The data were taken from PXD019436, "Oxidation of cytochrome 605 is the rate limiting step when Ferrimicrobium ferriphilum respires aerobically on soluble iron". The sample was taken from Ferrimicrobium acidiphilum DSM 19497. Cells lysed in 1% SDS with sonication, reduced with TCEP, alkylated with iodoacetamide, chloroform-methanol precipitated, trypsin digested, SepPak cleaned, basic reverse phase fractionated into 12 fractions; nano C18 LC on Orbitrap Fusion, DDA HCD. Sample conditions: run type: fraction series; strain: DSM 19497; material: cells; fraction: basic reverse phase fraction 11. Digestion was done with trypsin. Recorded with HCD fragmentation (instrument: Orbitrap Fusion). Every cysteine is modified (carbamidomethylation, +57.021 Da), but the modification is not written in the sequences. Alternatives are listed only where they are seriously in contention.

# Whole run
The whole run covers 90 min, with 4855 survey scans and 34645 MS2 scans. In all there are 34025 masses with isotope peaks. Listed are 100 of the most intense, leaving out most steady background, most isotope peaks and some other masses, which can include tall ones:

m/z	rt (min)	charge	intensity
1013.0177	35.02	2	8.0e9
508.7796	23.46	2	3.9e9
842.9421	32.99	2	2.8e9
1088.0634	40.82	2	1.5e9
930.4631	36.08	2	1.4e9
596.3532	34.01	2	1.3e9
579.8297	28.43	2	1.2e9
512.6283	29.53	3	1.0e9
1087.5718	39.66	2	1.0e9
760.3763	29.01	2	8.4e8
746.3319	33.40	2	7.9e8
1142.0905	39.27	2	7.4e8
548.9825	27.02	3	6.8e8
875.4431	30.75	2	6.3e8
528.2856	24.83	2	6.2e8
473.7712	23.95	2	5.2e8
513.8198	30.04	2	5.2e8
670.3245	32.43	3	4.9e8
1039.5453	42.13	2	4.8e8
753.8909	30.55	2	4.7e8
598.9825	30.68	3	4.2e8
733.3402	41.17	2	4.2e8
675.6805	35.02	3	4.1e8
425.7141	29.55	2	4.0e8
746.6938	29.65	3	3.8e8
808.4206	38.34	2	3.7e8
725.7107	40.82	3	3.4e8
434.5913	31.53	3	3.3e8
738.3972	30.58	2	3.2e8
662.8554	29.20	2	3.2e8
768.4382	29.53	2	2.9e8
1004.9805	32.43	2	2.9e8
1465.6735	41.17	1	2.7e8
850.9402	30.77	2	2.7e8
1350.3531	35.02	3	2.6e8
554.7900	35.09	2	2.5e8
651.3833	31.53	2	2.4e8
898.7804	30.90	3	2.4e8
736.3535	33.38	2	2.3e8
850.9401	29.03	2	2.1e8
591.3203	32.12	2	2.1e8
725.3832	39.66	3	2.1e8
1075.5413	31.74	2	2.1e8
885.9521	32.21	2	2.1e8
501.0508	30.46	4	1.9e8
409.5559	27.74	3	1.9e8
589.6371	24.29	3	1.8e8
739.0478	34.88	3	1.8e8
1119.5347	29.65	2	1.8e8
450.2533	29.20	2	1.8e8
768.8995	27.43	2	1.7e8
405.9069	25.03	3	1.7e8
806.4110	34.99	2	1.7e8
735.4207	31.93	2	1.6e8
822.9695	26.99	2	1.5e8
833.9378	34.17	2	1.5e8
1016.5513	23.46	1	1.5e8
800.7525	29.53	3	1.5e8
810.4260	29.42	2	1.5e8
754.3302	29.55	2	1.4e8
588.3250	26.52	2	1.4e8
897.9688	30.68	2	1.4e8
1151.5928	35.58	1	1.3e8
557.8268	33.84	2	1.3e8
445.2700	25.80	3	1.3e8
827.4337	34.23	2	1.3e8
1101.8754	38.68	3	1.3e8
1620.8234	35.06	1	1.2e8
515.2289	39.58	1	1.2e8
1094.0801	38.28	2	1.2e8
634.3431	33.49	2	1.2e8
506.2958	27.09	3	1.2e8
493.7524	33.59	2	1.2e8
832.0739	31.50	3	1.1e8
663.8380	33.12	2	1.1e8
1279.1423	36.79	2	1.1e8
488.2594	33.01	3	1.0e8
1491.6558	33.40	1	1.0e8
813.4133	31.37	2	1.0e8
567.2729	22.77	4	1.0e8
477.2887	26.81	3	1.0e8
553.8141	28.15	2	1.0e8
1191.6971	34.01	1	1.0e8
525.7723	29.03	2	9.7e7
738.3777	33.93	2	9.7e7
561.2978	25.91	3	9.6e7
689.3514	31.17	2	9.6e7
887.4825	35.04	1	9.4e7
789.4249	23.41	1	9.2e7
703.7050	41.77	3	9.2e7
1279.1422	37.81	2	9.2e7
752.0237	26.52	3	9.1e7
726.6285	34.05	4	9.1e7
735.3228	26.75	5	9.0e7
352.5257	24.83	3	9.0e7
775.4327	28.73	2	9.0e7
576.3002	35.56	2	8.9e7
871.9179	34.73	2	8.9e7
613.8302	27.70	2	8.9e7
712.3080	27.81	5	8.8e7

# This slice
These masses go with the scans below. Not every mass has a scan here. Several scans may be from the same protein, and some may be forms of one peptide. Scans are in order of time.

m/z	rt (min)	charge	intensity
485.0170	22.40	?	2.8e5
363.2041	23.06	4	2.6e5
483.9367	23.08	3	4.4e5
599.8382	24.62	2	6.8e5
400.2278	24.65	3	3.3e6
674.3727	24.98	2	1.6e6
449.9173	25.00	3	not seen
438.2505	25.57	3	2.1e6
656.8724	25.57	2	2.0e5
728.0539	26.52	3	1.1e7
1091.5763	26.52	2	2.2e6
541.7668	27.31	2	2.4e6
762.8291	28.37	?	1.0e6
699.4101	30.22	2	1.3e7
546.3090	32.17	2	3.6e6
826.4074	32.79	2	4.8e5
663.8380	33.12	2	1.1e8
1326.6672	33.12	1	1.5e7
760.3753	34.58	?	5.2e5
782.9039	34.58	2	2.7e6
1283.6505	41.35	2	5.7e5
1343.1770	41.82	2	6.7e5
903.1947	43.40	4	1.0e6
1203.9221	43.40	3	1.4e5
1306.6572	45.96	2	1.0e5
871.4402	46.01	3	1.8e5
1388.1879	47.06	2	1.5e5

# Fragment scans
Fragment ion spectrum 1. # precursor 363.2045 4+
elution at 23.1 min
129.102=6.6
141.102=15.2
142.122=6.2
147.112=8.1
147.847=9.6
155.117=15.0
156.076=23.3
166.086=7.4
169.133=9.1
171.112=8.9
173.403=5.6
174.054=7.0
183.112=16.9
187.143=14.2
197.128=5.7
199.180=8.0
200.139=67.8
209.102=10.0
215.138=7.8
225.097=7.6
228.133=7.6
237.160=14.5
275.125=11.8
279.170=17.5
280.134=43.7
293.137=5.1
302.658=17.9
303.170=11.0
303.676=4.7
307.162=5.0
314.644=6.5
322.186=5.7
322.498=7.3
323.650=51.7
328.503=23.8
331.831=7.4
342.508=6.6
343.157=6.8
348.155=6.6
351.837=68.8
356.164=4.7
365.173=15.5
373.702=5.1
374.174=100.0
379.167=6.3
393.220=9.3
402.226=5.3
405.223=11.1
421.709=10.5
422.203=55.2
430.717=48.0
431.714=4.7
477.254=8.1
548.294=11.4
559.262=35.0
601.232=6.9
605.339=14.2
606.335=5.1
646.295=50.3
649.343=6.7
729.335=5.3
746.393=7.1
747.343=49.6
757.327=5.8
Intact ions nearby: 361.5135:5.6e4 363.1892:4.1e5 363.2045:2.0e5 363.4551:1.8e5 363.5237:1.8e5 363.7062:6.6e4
Assignment: VPVAHLSPTALAHH, probable
From: Bacterial membrane protein YfhO (FEAC_03120, A0A0D8FXK0)
Matched peaks:
156.08: y1
169.13: a2
197.13: b2
275.13: y2-H2O
293.14: y2
373.70: y7(2+)
477.25: y4
548.29: y5
649.34: y6
746.39: y7

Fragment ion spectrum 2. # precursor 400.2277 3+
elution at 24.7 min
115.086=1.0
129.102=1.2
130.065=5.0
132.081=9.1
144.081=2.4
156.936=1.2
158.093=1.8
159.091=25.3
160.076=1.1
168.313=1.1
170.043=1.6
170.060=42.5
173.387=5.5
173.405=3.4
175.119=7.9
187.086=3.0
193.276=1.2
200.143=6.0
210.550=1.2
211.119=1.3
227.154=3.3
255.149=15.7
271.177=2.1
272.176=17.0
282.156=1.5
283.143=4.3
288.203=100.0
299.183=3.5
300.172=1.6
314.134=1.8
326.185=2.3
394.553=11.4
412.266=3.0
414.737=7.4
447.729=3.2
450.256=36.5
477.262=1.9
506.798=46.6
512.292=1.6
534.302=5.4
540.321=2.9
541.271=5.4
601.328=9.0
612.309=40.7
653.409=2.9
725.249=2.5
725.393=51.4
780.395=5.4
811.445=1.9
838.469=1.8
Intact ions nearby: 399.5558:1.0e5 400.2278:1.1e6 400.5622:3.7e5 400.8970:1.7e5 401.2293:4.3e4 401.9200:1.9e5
Assignment: WLAARPTDIR, secure
From: L-glyceraldehyde 3-phosphate reductase (gpr4, A0A0D8FRD9)
Matched peaks:
158.09: y1-NH3
159.09: Imm-W
175.12: y1
271.18: y2-NH3
272.18: a2
288.20: y2
299.18: int. AAR
300.17: b2
314.13: int. PTD
394.55: prec-NH3(3+)
412.27: int. LAAR
414.74: y7(2+)
447.73: b8-NH3(2+)
450.26: y8(2+)
506.80: y9(2+)
601.33: y5
811.45: y7-NH3

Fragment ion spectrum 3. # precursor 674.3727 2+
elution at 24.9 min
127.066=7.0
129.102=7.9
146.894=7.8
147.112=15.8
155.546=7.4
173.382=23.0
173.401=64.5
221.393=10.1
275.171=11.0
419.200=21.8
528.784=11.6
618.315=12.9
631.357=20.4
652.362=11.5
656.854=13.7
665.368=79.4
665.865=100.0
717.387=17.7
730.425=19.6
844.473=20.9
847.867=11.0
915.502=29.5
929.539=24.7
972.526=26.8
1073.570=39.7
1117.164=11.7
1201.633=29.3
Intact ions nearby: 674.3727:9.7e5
Assignment: RFDIVVNAGTQK, secure
From: Bacterial membrane protein YfhO (FEAC_03120, A0A0D8FXK0)
Matched peaks:
129.10: y1-H2O
147.11: y1
275.17: y2
419.20: b3
528.78: b10-NH3(2+)
618.32: y6
631.36: b5
665.37: prec-H2O(2+)
665.87: prec-NH3(2+)
717.39: y7
730.43: b6
844.47: b7
915.50: b8
929.54: y9
972.53: b9
1073.57: b10
1201.63: b11

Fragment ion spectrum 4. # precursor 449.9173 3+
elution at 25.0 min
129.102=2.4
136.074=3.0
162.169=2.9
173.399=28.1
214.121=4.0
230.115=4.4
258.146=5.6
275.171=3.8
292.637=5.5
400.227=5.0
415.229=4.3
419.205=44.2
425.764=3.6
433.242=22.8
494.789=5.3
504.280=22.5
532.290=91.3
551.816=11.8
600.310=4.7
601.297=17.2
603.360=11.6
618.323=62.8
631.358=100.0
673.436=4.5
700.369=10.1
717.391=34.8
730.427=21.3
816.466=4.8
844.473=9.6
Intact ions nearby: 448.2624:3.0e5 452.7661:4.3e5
Same neutral mass as scan 3, in a different charge state and at about the same time. Recurring here: scan 3's b3, b5, b6, b7, y2, y6 and y7.
Assignment: RFDIVVNAGTQK, secure
From: Bacterial membrane protein YfhO (FEAC_03120, A0A0D8FXK0)
Matched peaks:
129.10: y1-H2O
214.12: int. VN
230.12: int. TQ
258.15: y2-NH3
275.17: y2
415.23: y4-H2O
419.21: b3
433.24: y4
504.28: y5
532.29: b4
600.31: y6-H2O
601.30: y6-NH3
603.36: a5
618.32: y6
631.36: b5
700.37: y7-NH3
717.39: y7
730.43: b6
816.47: y8
844.47: b7

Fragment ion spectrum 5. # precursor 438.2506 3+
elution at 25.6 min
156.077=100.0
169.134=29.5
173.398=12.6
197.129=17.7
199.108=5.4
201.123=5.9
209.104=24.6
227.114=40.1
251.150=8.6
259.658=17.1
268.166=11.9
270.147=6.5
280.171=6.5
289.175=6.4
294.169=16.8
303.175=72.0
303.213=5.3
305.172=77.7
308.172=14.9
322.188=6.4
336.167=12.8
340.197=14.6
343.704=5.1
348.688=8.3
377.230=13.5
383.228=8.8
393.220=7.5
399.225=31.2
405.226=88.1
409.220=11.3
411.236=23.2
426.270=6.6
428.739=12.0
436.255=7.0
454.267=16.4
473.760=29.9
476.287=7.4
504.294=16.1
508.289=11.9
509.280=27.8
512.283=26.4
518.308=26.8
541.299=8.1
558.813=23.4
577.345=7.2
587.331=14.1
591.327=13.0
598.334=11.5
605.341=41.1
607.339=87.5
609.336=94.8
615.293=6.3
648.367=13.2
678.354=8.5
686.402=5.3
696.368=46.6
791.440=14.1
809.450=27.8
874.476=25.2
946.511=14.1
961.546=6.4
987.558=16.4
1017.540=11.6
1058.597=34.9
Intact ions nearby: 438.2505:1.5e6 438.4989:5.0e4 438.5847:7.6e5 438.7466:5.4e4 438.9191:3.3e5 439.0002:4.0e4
Relative to scan 1, the neutral mass is about 137.06 Da lighter. Recurring here: scan 1's b2 and y1. Moved by the same mass, divided by the ion's charge: scan 1's y4 to 340.20 (y3 here), y5 to 411.24 (y4 here), y6 to 512.28 (y5 here), y7 to 609.34 (y6 here), y7(2+) to 305.17 (y6(2+) here).
Assignment: VPVAHLSPTALAH, secure
From: Bacterial membrane protein YfhO (FEAC_03120, A0A0D8FXK0)
Matched peaks:
156.08: y1
169.13: a2
197.13: b2
199.11: int. PT
201.12: int. LS
209.10: y2-H2O
227.11: y2
251.15: int. HL
268.17: int. PVA
270.15: int. PTA
305.17: y6(2+)
308.17: int. VAH
322.19: y3-H2O
340.20: y3
343.70: b7-H2O(2+)
348.69: y7(2+)
383.23: int. PTAL
399.23: int. LSPT
405.23: y8(2+)
409.22: int. AHLS
411.24: y4
454.27: int. PTALA
473.76: y9(2+)
504.29: b5
509.28: y10(2+)
512.28: y5
518.31: int. PVAHL
558.81: y11(2+)
591.33: y6-H2O
598.33: y12-H2O(2+)
605.34: int. PVAHLS
607.34: y12(2+)
609.34: y6
678.35: y7-H2O
686.40: b7-H2O
696.37: y7
791.44: y8-H2O
809.45: y8
946.51: y9
1017.54: y10

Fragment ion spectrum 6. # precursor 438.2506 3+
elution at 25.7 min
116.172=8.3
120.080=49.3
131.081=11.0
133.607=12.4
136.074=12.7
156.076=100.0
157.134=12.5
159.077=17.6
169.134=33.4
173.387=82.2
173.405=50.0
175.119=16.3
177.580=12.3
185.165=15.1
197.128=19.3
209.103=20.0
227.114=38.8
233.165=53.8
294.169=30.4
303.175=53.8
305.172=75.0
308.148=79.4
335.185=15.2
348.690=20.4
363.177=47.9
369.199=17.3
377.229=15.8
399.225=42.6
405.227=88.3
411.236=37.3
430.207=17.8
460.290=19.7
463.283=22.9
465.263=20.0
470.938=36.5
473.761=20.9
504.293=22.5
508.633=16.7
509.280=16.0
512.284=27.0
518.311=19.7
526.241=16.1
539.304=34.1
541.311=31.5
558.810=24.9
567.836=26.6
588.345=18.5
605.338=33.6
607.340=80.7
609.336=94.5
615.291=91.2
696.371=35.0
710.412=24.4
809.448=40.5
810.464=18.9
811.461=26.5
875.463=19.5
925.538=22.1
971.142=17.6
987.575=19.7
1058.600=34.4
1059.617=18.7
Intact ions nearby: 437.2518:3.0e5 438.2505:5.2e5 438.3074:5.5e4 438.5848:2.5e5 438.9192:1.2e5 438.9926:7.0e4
Same precursor as scan 5 and at about the same time. Recurring here: scan 5's y7, y7(2+), y8, y8(2+), y9(2+), y10(2+), y11(2+) and y12(2+).
Assignment: VPVAHLSPTALAH, secure
From: Bacterial membrane protein YfhO (FEAC_03120, A0A0D8FXK0)
Matched peaks:
156.08: y1
169.13: a2
197.13: b2
209.10: y2-H2O
227.11: y2
305.17: y6(2+)
348.69: y7(2+)
399.23: int. LSPT
405.23: y8(2+)
411.24: y4
473.76: y9(2+)
504.29: b5
509.28: y10(2+)
512.28: y5
518.31: int. PVAHL
558.81: y11(2+)
605.34: int. PVAHLS
607.34: y12(2+)
609.34: y6
696.37: y7
809.45: y8

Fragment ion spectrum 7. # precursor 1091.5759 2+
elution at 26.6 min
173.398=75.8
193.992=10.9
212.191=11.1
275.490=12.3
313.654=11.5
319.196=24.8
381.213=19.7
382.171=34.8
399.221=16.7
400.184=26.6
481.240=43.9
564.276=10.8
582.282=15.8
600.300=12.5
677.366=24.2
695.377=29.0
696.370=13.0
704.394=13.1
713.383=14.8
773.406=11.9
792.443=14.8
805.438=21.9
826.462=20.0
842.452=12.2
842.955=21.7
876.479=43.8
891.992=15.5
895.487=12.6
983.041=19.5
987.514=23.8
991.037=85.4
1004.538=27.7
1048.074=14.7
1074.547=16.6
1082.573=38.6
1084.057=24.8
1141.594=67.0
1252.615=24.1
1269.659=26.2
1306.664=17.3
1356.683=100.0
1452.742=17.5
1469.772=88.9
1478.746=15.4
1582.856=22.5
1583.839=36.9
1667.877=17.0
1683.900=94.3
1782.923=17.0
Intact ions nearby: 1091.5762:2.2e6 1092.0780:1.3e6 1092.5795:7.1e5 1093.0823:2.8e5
Assignment: SNPTVTILSQHQATNGTLTAK, secure
From: Bacterial membrane protein YfhO (FEAC_03120, A0A0D8FXK0)
Matched peaks:
319.20: y3
382.17: b4-H2O
399.22: int. PTVT
400.18: b4
481.24: b5-H2O
582.28: b6-H2O
600.30: b6
695.38: b7-H2O
696.37: b7-NH3
704.39: y7
713.38: b7
805.44: y8
826.46: b8
842.45: y16(2+)
842.96: y16(2+) iso1
876.48: y9
891.99: y17(2+)
895.49: b9-H2O
987.51: y10-NH3
991.04: y19(2+)
1004.54: y10
1048.07: y20(2+)
1082.57: prec-H2O(2+)
1141.59: y11
1252.62: y12-NH3
1269.66: y12
1306.66: b12
1356.68: y13
1452.74: y14-NH3
1469.77: y14
1478.75: b14
1582.86: y15
1683.90: y16

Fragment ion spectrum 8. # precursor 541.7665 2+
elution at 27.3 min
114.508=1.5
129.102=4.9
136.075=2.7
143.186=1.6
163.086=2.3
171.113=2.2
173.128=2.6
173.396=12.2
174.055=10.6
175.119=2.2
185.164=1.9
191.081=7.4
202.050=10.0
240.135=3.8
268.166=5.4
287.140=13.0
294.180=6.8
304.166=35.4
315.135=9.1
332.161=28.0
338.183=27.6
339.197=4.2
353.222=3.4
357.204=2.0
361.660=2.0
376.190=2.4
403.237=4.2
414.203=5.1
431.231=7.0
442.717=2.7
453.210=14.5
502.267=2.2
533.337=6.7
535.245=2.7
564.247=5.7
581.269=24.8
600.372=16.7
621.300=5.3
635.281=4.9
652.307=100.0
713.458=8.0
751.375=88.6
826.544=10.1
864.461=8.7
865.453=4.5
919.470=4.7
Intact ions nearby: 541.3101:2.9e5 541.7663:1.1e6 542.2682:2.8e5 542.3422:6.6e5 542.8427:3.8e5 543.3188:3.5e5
Assignment: W[Dioxidation]LVAQDYR, probable
From: Bacterial membrane protein YfhO (FEAC_03120, A0A0D8FXK0)
Matched peaks:
136.08: Imm-Y
171.11: int. VA
175.12: y1
191.08: a1
304.17: a2
332.16: b2
338.18: y2
376.19: y6(2+)
403.24: a3
414.20: int. VAQD
431.23: b3
453.21: y3
502.27: b4
564.25: y4-NH3
581.27: y4
635.28: y5-NH3
652.31: y5
751.38: y6
864.46: y7

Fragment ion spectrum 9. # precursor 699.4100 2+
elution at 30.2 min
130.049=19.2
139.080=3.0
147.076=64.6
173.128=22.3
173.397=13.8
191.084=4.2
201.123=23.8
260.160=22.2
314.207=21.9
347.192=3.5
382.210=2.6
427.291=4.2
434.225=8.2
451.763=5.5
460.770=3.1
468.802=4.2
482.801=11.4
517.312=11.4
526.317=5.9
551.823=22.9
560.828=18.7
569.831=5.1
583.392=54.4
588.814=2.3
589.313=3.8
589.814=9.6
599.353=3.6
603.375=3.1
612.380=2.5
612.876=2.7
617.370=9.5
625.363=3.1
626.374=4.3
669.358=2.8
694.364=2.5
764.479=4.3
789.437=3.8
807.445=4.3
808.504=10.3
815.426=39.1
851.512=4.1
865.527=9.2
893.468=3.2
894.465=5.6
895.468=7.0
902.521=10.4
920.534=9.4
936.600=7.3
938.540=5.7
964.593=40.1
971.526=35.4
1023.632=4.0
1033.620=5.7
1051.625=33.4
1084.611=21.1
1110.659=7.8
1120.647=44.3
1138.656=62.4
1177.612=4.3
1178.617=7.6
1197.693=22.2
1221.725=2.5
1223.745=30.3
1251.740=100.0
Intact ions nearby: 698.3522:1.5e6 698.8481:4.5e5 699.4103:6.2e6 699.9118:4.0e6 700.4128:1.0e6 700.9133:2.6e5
Assignment: SILIRPGAGVSSIQ, secure
From: Bacterial membrane protein YfhO (FEAC_03120, A0A0D8FXK0)
Matched peaks:
130.05: y1-NH3
147.08: y1
173.13: a2
201.12: b2
260.16: y2
314.21: b3
347.19: y3
382.21: int. PGAGV
427.29: b4
434.23: y4
482.80: b10(2+)
517.31: b11-H2O(2+)
526.32: b11(2+)
560.83: b12-H2O(2+)
569.83: b12(2+)
583.39: b5
599.35: y12(2+)
617.37: b13-H2O(2+)
626.37: b13(2+)
808.50: b8
815.43: y9
865.53: b9
936.60: a10
964.59: b10
971.53: y10
1023.63: a11
1033.62: b11-H2O
1051.63: b11
1084.61: y11
1110.66: a12
1120.65: b12-H2O
1138.66: b12
1197.69: y12
1223.75: a13
1251.74: b13

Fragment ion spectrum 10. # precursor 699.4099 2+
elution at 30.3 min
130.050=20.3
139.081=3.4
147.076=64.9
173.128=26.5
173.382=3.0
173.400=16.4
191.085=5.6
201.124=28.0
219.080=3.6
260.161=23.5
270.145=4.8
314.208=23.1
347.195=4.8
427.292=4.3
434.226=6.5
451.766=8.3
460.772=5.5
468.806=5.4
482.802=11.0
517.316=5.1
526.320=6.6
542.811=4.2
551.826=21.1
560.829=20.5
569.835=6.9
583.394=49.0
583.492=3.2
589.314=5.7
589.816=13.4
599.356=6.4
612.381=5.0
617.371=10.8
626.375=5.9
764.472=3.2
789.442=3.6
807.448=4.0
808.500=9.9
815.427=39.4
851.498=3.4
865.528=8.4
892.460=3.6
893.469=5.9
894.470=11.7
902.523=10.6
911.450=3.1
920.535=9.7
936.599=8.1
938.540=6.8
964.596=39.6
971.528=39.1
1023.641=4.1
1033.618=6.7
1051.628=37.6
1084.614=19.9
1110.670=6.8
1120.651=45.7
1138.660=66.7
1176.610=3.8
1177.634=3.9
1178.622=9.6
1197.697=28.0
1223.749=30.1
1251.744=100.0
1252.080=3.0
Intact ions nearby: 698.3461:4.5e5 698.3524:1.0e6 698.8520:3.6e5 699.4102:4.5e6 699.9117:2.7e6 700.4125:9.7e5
Same precursor as scan 9 and at about the same time. Shared peaks include that scan's y2, y3, y4, y9, y10, y11, y12 and y12(2+).
Assignment: SILIRPGAGVSSIQ, secure
From: Bacterial membrane protein YfhO (FEAC_03120, A0A0D8FXK0)
Matched peaks:
130.05: y1-NH3
147.08: y1
173.13: a2
201.12: b2
260.16: y2
314.21: b3
347.20: y3
427.29: b4
434.23: y4
482.80: b10(2+)
517.32: b11-H2O(2+)
526.32: b11(2+)
542.81: y11(2+)
560.83: b12-H2O(2+)
569.84: b12(2+)
583.39: b5
599.36: y12(2+)
617.37: b13-H2O(2+)
626.38: b13(2+)
808.50: b8
815.43: y9
865.53: b9
936.60: a10
964.60: b10
971.53: y10
1033.62: b11-H2O
1051.63: b11
1084.61: y11
1110.67: a12
1120.65: b12-H2O
1138.66: b12
1197.70: y12
1223.75: a13
1251.74: b13

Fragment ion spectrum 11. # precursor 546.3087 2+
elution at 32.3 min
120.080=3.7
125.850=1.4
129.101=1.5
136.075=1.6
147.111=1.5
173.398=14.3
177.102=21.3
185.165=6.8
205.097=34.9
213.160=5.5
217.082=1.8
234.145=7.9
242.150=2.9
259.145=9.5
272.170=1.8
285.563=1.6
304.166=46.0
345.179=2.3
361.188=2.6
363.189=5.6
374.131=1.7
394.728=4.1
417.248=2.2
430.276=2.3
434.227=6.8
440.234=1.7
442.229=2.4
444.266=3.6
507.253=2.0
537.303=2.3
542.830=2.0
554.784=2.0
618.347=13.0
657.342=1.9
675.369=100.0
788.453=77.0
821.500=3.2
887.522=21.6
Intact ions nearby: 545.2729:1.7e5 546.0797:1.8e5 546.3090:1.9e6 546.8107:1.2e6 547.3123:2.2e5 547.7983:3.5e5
Assignment: GFVLGAIAESK, secure
From: DoxX (FEAC_16260, A0A0D8FUB3)
Matched peaks:
120.08: Imm-F
129.10: y1-H2O
147.11: y1
177.10: a2
185.17: int. VL-CO
205.10: b2
213.16: int. VL
217.08: int. ES
234.15: y2
242.15: int. LGA
304.17: b3
345.18: y3-H2O
363.19: y3
394.73: y8(2+)
417.25: b4
434.23: y4
444.27: y9(2+)
537.30: prec-H2O(2+)
618.35: y6
675.37: y7
788.45: y8
887.52: y9

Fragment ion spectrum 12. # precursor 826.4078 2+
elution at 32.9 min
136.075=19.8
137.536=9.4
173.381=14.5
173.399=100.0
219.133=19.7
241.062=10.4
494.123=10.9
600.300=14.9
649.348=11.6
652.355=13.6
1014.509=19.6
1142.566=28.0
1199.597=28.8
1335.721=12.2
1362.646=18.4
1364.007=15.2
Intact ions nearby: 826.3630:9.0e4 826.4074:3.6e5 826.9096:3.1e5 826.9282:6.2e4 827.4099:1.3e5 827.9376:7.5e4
Assignment: NVFTHTNSIQGYASL, probable
From: Bacterial membrane protein YfhO (FEAC_03120, A0A0D8FXK0)
Matched peaks:
136.08: Imm-Y
219.13: y2
600.30: b11(2+)
1014.51: b9
1142.57: b10
1199.60: b11
1362.65: b12

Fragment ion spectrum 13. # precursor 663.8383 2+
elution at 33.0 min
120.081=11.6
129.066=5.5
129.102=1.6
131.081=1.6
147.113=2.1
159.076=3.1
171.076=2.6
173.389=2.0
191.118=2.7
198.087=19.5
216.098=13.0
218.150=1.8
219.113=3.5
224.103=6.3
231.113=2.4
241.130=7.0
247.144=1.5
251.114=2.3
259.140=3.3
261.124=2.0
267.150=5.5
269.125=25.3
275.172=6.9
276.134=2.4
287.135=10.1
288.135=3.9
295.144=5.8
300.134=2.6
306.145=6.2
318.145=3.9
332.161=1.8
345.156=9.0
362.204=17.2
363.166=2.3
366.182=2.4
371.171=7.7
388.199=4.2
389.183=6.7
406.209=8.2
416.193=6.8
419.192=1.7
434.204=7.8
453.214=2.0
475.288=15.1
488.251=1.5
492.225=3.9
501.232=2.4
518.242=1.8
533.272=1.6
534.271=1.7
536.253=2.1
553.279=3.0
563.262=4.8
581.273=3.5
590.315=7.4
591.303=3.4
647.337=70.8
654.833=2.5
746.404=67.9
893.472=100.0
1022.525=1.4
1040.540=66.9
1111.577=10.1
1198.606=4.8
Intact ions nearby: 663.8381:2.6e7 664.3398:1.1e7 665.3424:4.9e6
Assignment: GASAFFVGDISGAK, secure
From: Bacterial membrane protein YfhO (FEAC_03120, A0A0D8FXK0)
Matched peaks:
120.08: Imm-F
129.07: b2
129.10: y1-H2O
131.08: int. AS-CO
147.11: y1
159.08: int. AS
191.12: int. AF-CO
198.09: b3-H2O
216.10: b3
218.15: y2
219.11: int. AF
247.14: int. FV
259.14: a4
267.15: int. FF-CO
269.13: b4-H2O
275.17: y3
287.14: b4
288.14: int. SAF-H2O
295.14: int. FF
306.15: int. SAF
362.20: y4
366.18: int. AFF
406.21: a5
416.19: b5-H2O
419.19: int. FVGD
434.20: b5
453.21: int. SAFF
475.29: y5
553.28: a6
563.26: b6-H2O
581.27: b6
590.32: y6
647.34: y7
654.83: prec-H2O(2+)
746.40: y8
893.47: y9
1022.53: y10-H2O
1040.54: y10
1111.58: y11
1198.61: y12

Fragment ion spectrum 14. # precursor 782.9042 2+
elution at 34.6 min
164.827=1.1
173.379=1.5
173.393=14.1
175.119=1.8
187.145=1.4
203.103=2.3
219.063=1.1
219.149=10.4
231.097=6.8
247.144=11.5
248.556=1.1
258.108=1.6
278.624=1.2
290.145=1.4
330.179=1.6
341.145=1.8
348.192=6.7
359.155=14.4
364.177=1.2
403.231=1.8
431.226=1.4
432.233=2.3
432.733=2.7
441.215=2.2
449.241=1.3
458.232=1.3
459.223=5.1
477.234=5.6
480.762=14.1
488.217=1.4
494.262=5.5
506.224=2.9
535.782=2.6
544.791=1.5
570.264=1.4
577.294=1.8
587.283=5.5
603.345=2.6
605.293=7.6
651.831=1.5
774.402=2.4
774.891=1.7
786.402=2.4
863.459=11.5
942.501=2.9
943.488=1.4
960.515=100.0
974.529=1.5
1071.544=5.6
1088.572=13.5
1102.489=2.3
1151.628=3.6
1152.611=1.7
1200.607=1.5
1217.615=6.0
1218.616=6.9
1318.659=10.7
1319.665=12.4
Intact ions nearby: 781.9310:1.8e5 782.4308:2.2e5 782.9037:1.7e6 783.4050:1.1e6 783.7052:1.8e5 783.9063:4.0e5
Assignment: FVTEQPPYSLLDR, secure
From: General stress protein 69 (yhdN2, A0A0D8FV13)
Matched peaks:
175.12: y1
203.10: int. TE-CO
219.15: a2
231.10: int. TE
247.14: b2
258.11: int. EQ
290.15: y2
330.18: b3-H2O
341.15: int. TEQ-H2O
348.19: b3
359.16: int. TEQ
403.23: y3
432.23: y7(2+)
449.24: a4
459.22: b4-H2O
477.23: b4
480.76: y8(2+)
535.78: y9-H2O(2+)
544.79: y9(2+)
577.29: a5
587.28: b5-H2O
603.35: y5
605.29: b5
863.46: y7
942.50: y8-H2O
943.49: y8-NH3
960.52: y8
1071.54: y9-NH3
1088.57: y9
1217.62: y10
1218.62: y10 iso1
1318.66: y11
1319.67: y11 iso1

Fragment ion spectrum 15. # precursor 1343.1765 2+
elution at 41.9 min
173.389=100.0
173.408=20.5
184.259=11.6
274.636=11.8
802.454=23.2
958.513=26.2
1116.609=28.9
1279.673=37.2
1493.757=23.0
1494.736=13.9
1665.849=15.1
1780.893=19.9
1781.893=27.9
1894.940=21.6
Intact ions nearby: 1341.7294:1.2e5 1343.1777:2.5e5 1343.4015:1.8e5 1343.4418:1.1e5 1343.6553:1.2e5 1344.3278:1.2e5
Assignment: FVESGGTLIDTADVYSAGVSEQIIGR isolated at M+1, probable
From: L-glyceraldehyde 3-phosphate reductase (gpr4, A0A0D8FRD9)
Matched peaks:
802.45: y7
958.51: y9
1116.61: y11
1279.67: y12
1493.76: y14
1665.85: y16
1780.89: y17
1781.89: y17 iso1

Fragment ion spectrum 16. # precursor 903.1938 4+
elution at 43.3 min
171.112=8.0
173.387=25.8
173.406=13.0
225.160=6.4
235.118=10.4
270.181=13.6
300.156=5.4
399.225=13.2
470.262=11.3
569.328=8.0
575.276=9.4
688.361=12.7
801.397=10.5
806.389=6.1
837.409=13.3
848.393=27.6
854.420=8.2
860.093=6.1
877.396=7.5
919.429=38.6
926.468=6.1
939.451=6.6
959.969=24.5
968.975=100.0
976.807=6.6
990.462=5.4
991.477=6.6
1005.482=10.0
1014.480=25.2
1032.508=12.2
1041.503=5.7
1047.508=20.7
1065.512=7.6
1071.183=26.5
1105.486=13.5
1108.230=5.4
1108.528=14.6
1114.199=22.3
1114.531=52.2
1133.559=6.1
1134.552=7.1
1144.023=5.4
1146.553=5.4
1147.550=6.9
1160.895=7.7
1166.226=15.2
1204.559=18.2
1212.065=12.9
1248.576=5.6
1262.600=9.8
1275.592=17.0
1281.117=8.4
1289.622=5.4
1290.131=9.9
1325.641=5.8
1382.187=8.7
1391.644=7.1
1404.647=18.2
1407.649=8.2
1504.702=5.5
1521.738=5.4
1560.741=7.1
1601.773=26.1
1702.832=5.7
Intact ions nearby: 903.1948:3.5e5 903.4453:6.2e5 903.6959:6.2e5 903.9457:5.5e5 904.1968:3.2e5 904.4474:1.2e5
Assignment: LGVEAVDLYQVHAYDPHTPIEETLACLDDAVR, secure
From: L-glyceraldehyde 3-phosphate reductase (gpr4, A0A0D8FRD9)
Matched peaks:
171.11: b2
235.12: int. PH
270.18: b3
300.16: int. VEA
399.23: b4
470.26: b5
569.33: b6
575.28: y5
688.36: y6
801.40: y14(2+)
837.41: b15(2+)
848.39: y7
860.09: b23(3+)
919.43: y8
959.97: y17-H2O(2+)
968.98: y17(2+)
1014.48: y26(3+)
1032.51: y9
1047.51: y27(3+)
1071.18: y28(3+)
1114.20: y29(3+)
1114.53: y29(3+) iso1
1133.56: y10
1166.23: y31(3+)
1212.07: y21(2+)
1262.60: y11
1281.12: b23-NH3(2+)
1289.62: b23(2+)
1290.13: b23(2+) iso1
1325.64: y23(2+)
1391.64: y12
1601.77: y14
1702.83: y15

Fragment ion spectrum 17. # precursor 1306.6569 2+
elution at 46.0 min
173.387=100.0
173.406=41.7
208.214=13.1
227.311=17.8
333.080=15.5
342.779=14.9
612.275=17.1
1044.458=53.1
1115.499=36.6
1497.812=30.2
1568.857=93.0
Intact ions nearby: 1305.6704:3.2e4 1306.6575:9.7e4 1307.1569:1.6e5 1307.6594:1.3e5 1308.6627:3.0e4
Assignment: LTTDLLDRIDEIVAPGQTIGDDGNA, uncertain
From: General stress protein 69 (yhdN2, A0A0D8FV13), if the peptide is right
Matched peaks:
1044.46: y11
1115.50: y12
1497.81: b13
1568.86: b14

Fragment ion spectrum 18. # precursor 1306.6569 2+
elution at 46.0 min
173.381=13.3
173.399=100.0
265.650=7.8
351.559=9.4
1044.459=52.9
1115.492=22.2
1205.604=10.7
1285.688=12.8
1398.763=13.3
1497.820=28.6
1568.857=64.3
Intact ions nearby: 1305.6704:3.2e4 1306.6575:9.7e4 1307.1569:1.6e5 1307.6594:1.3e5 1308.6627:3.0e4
Assignment: LTTDLLDRIDEIVAPGQTIGDDGNA, uncertain
From: General stress protein 69 (yhdN2, A0A0D8FV13), if the peptide is right
Matched peaks:
1044.46: y11
1115.49: y12
1285.69: b11
1398.76: b12
1497.82: b13
1568.86: b14

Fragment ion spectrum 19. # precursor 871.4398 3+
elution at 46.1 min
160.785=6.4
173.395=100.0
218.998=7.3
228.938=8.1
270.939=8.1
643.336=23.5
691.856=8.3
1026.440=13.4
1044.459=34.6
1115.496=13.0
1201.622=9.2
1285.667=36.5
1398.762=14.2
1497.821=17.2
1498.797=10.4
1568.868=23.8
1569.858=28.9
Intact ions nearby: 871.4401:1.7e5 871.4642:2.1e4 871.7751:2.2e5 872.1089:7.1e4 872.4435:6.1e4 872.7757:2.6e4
Assignment: LTTDLLDRIDEIVAPGQTIGDDGNA, uncertain
From: General stress protein 69 (yhdN2, A0A0D8FV13), if the peptide is right
Matched peaks:
643.34: b11(2+)
1026.44: y11-H2O
1044.46: y11
1115.50: y12
1285.67: b11
1398.76: b12
1497.82: b13
1568.87: b14

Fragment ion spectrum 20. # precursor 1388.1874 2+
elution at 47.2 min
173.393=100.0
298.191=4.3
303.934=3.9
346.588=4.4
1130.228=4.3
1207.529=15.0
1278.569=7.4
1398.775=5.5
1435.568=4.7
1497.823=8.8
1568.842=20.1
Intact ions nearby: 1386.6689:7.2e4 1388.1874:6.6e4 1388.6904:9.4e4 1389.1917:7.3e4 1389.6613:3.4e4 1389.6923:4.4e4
Assignment: LTTDLLDRIDEIVAPGQTIGDDGNAY, uncertain
From: General stress protein 69 (yhdN2, A0A0D8FV13), if the peptide is right
Matched peaks:
1207.53: y12
1278.57: y13
1398.78: b12
1497.82: b13
1568.84: b14

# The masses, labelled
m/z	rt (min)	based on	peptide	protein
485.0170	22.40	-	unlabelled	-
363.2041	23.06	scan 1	VPVAHLSPTALAHH	Bacterial membrane protein YfhO (A0A0D8FXK0)
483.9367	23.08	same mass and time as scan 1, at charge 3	VPVAHLSPTALAHH	Bacterial membrane protein YfhO (A0A0D8FXK0)
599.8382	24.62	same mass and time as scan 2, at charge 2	WLAARPTDIR	gpr4
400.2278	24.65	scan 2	WLAARPTDIR	gpr4
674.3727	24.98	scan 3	RFDIVVNAGTQK	Bacterial membrane protein YfhO (A0A0D8FXK0)
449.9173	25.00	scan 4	RFDIVVNAGTQK	Bacterial membrane protein YfhO (A0A0D8FXK0)
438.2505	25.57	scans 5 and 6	VPVAHLSPTALAH	Bacterial membrane protein YfhO (A0A0D8FXK0)
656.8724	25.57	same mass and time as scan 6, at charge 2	VPVAHLSPTALAH	Bacterial membrane protein YfhO (A0A0D8FXK0)
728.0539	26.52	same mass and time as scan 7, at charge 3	SNPTVTILSQHQATNGTLTAK	Bacterial membrane protein YfhO (A0A0D8FXK0)
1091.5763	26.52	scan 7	SNPTVTILSQHQATNGTLTAK	Bacterial membrane protein YfhO (A0A0D8FXK0)
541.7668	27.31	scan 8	W[Dioxidation]LVAQDYR	Bacterial membrane protein YfhO (A0A0D8FXK0)
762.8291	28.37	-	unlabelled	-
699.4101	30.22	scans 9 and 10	SILIRPGAGVSSIQ	Bacterial membrane protein YfhO (A0A0D8FXK0)
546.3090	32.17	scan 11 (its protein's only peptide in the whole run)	GFVLGAIAESK	DoxX (A0A0D8FUB3) (rests on one peptide)
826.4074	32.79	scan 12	NVFTHTNSIQGYASL	Bacterial membrane protein YfhO (A0A0D8FXK0)
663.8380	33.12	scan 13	GASAFFVGDISGAK	Bacterial membrane protein YfhO (A0A0D8FXK0)
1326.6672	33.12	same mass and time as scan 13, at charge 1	GASAFFVGDISGAK	Bacterial membrane protein YfhO (A0A0D8FXK0)
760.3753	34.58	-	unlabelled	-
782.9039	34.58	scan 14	FVTEQPPYSLLDR	yhdN2
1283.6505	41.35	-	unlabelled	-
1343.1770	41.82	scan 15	FVESGGTLIDTADVYSAGVSEQIIGR isolated at M+1	gpr4
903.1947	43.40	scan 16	LGVEAVDLYQVHAYDPHTPIEETLACLDDAVR	gpr4
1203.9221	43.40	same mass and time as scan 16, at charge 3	LGVEAVDLYQVHAYDPHTPIEETLACLDDAVR	gpr4
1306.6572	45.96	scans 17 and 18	LTTDLLDRIDEIVAPGQTIGDDGNA (uncertain)	yhdN2, if the peptide is right
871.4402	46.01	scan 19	LTTDLLDRIDEIVAPGQTIGDDGNA (uncertain)	yhdN2, if the peptide is right
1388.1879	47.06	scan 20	LTTDLLDRIDEIVAPGQTIGDDGNAY (uncertain)	yhdN2, if the peptide is right

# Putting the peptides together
- Scans 1, 3, 4, 5, 6, 7, 8, 9, 10, 12 and 13: 8 peptides of Bacterial membrane protein YfhO (FEAC_03120, A0A0D8FXK0). These scans cover residues 51-58, 556-570, 613-626, 636-663, 716-727 and 767-787 of its 874 residues.
- Scans 2, 15 and 16: 3 peptides of L-glyceraldehyde 3-phosphate reductase (gpr4, A0A0D8FRD9). These scans cover residues 40-75 and 113-144 of its 345 residues.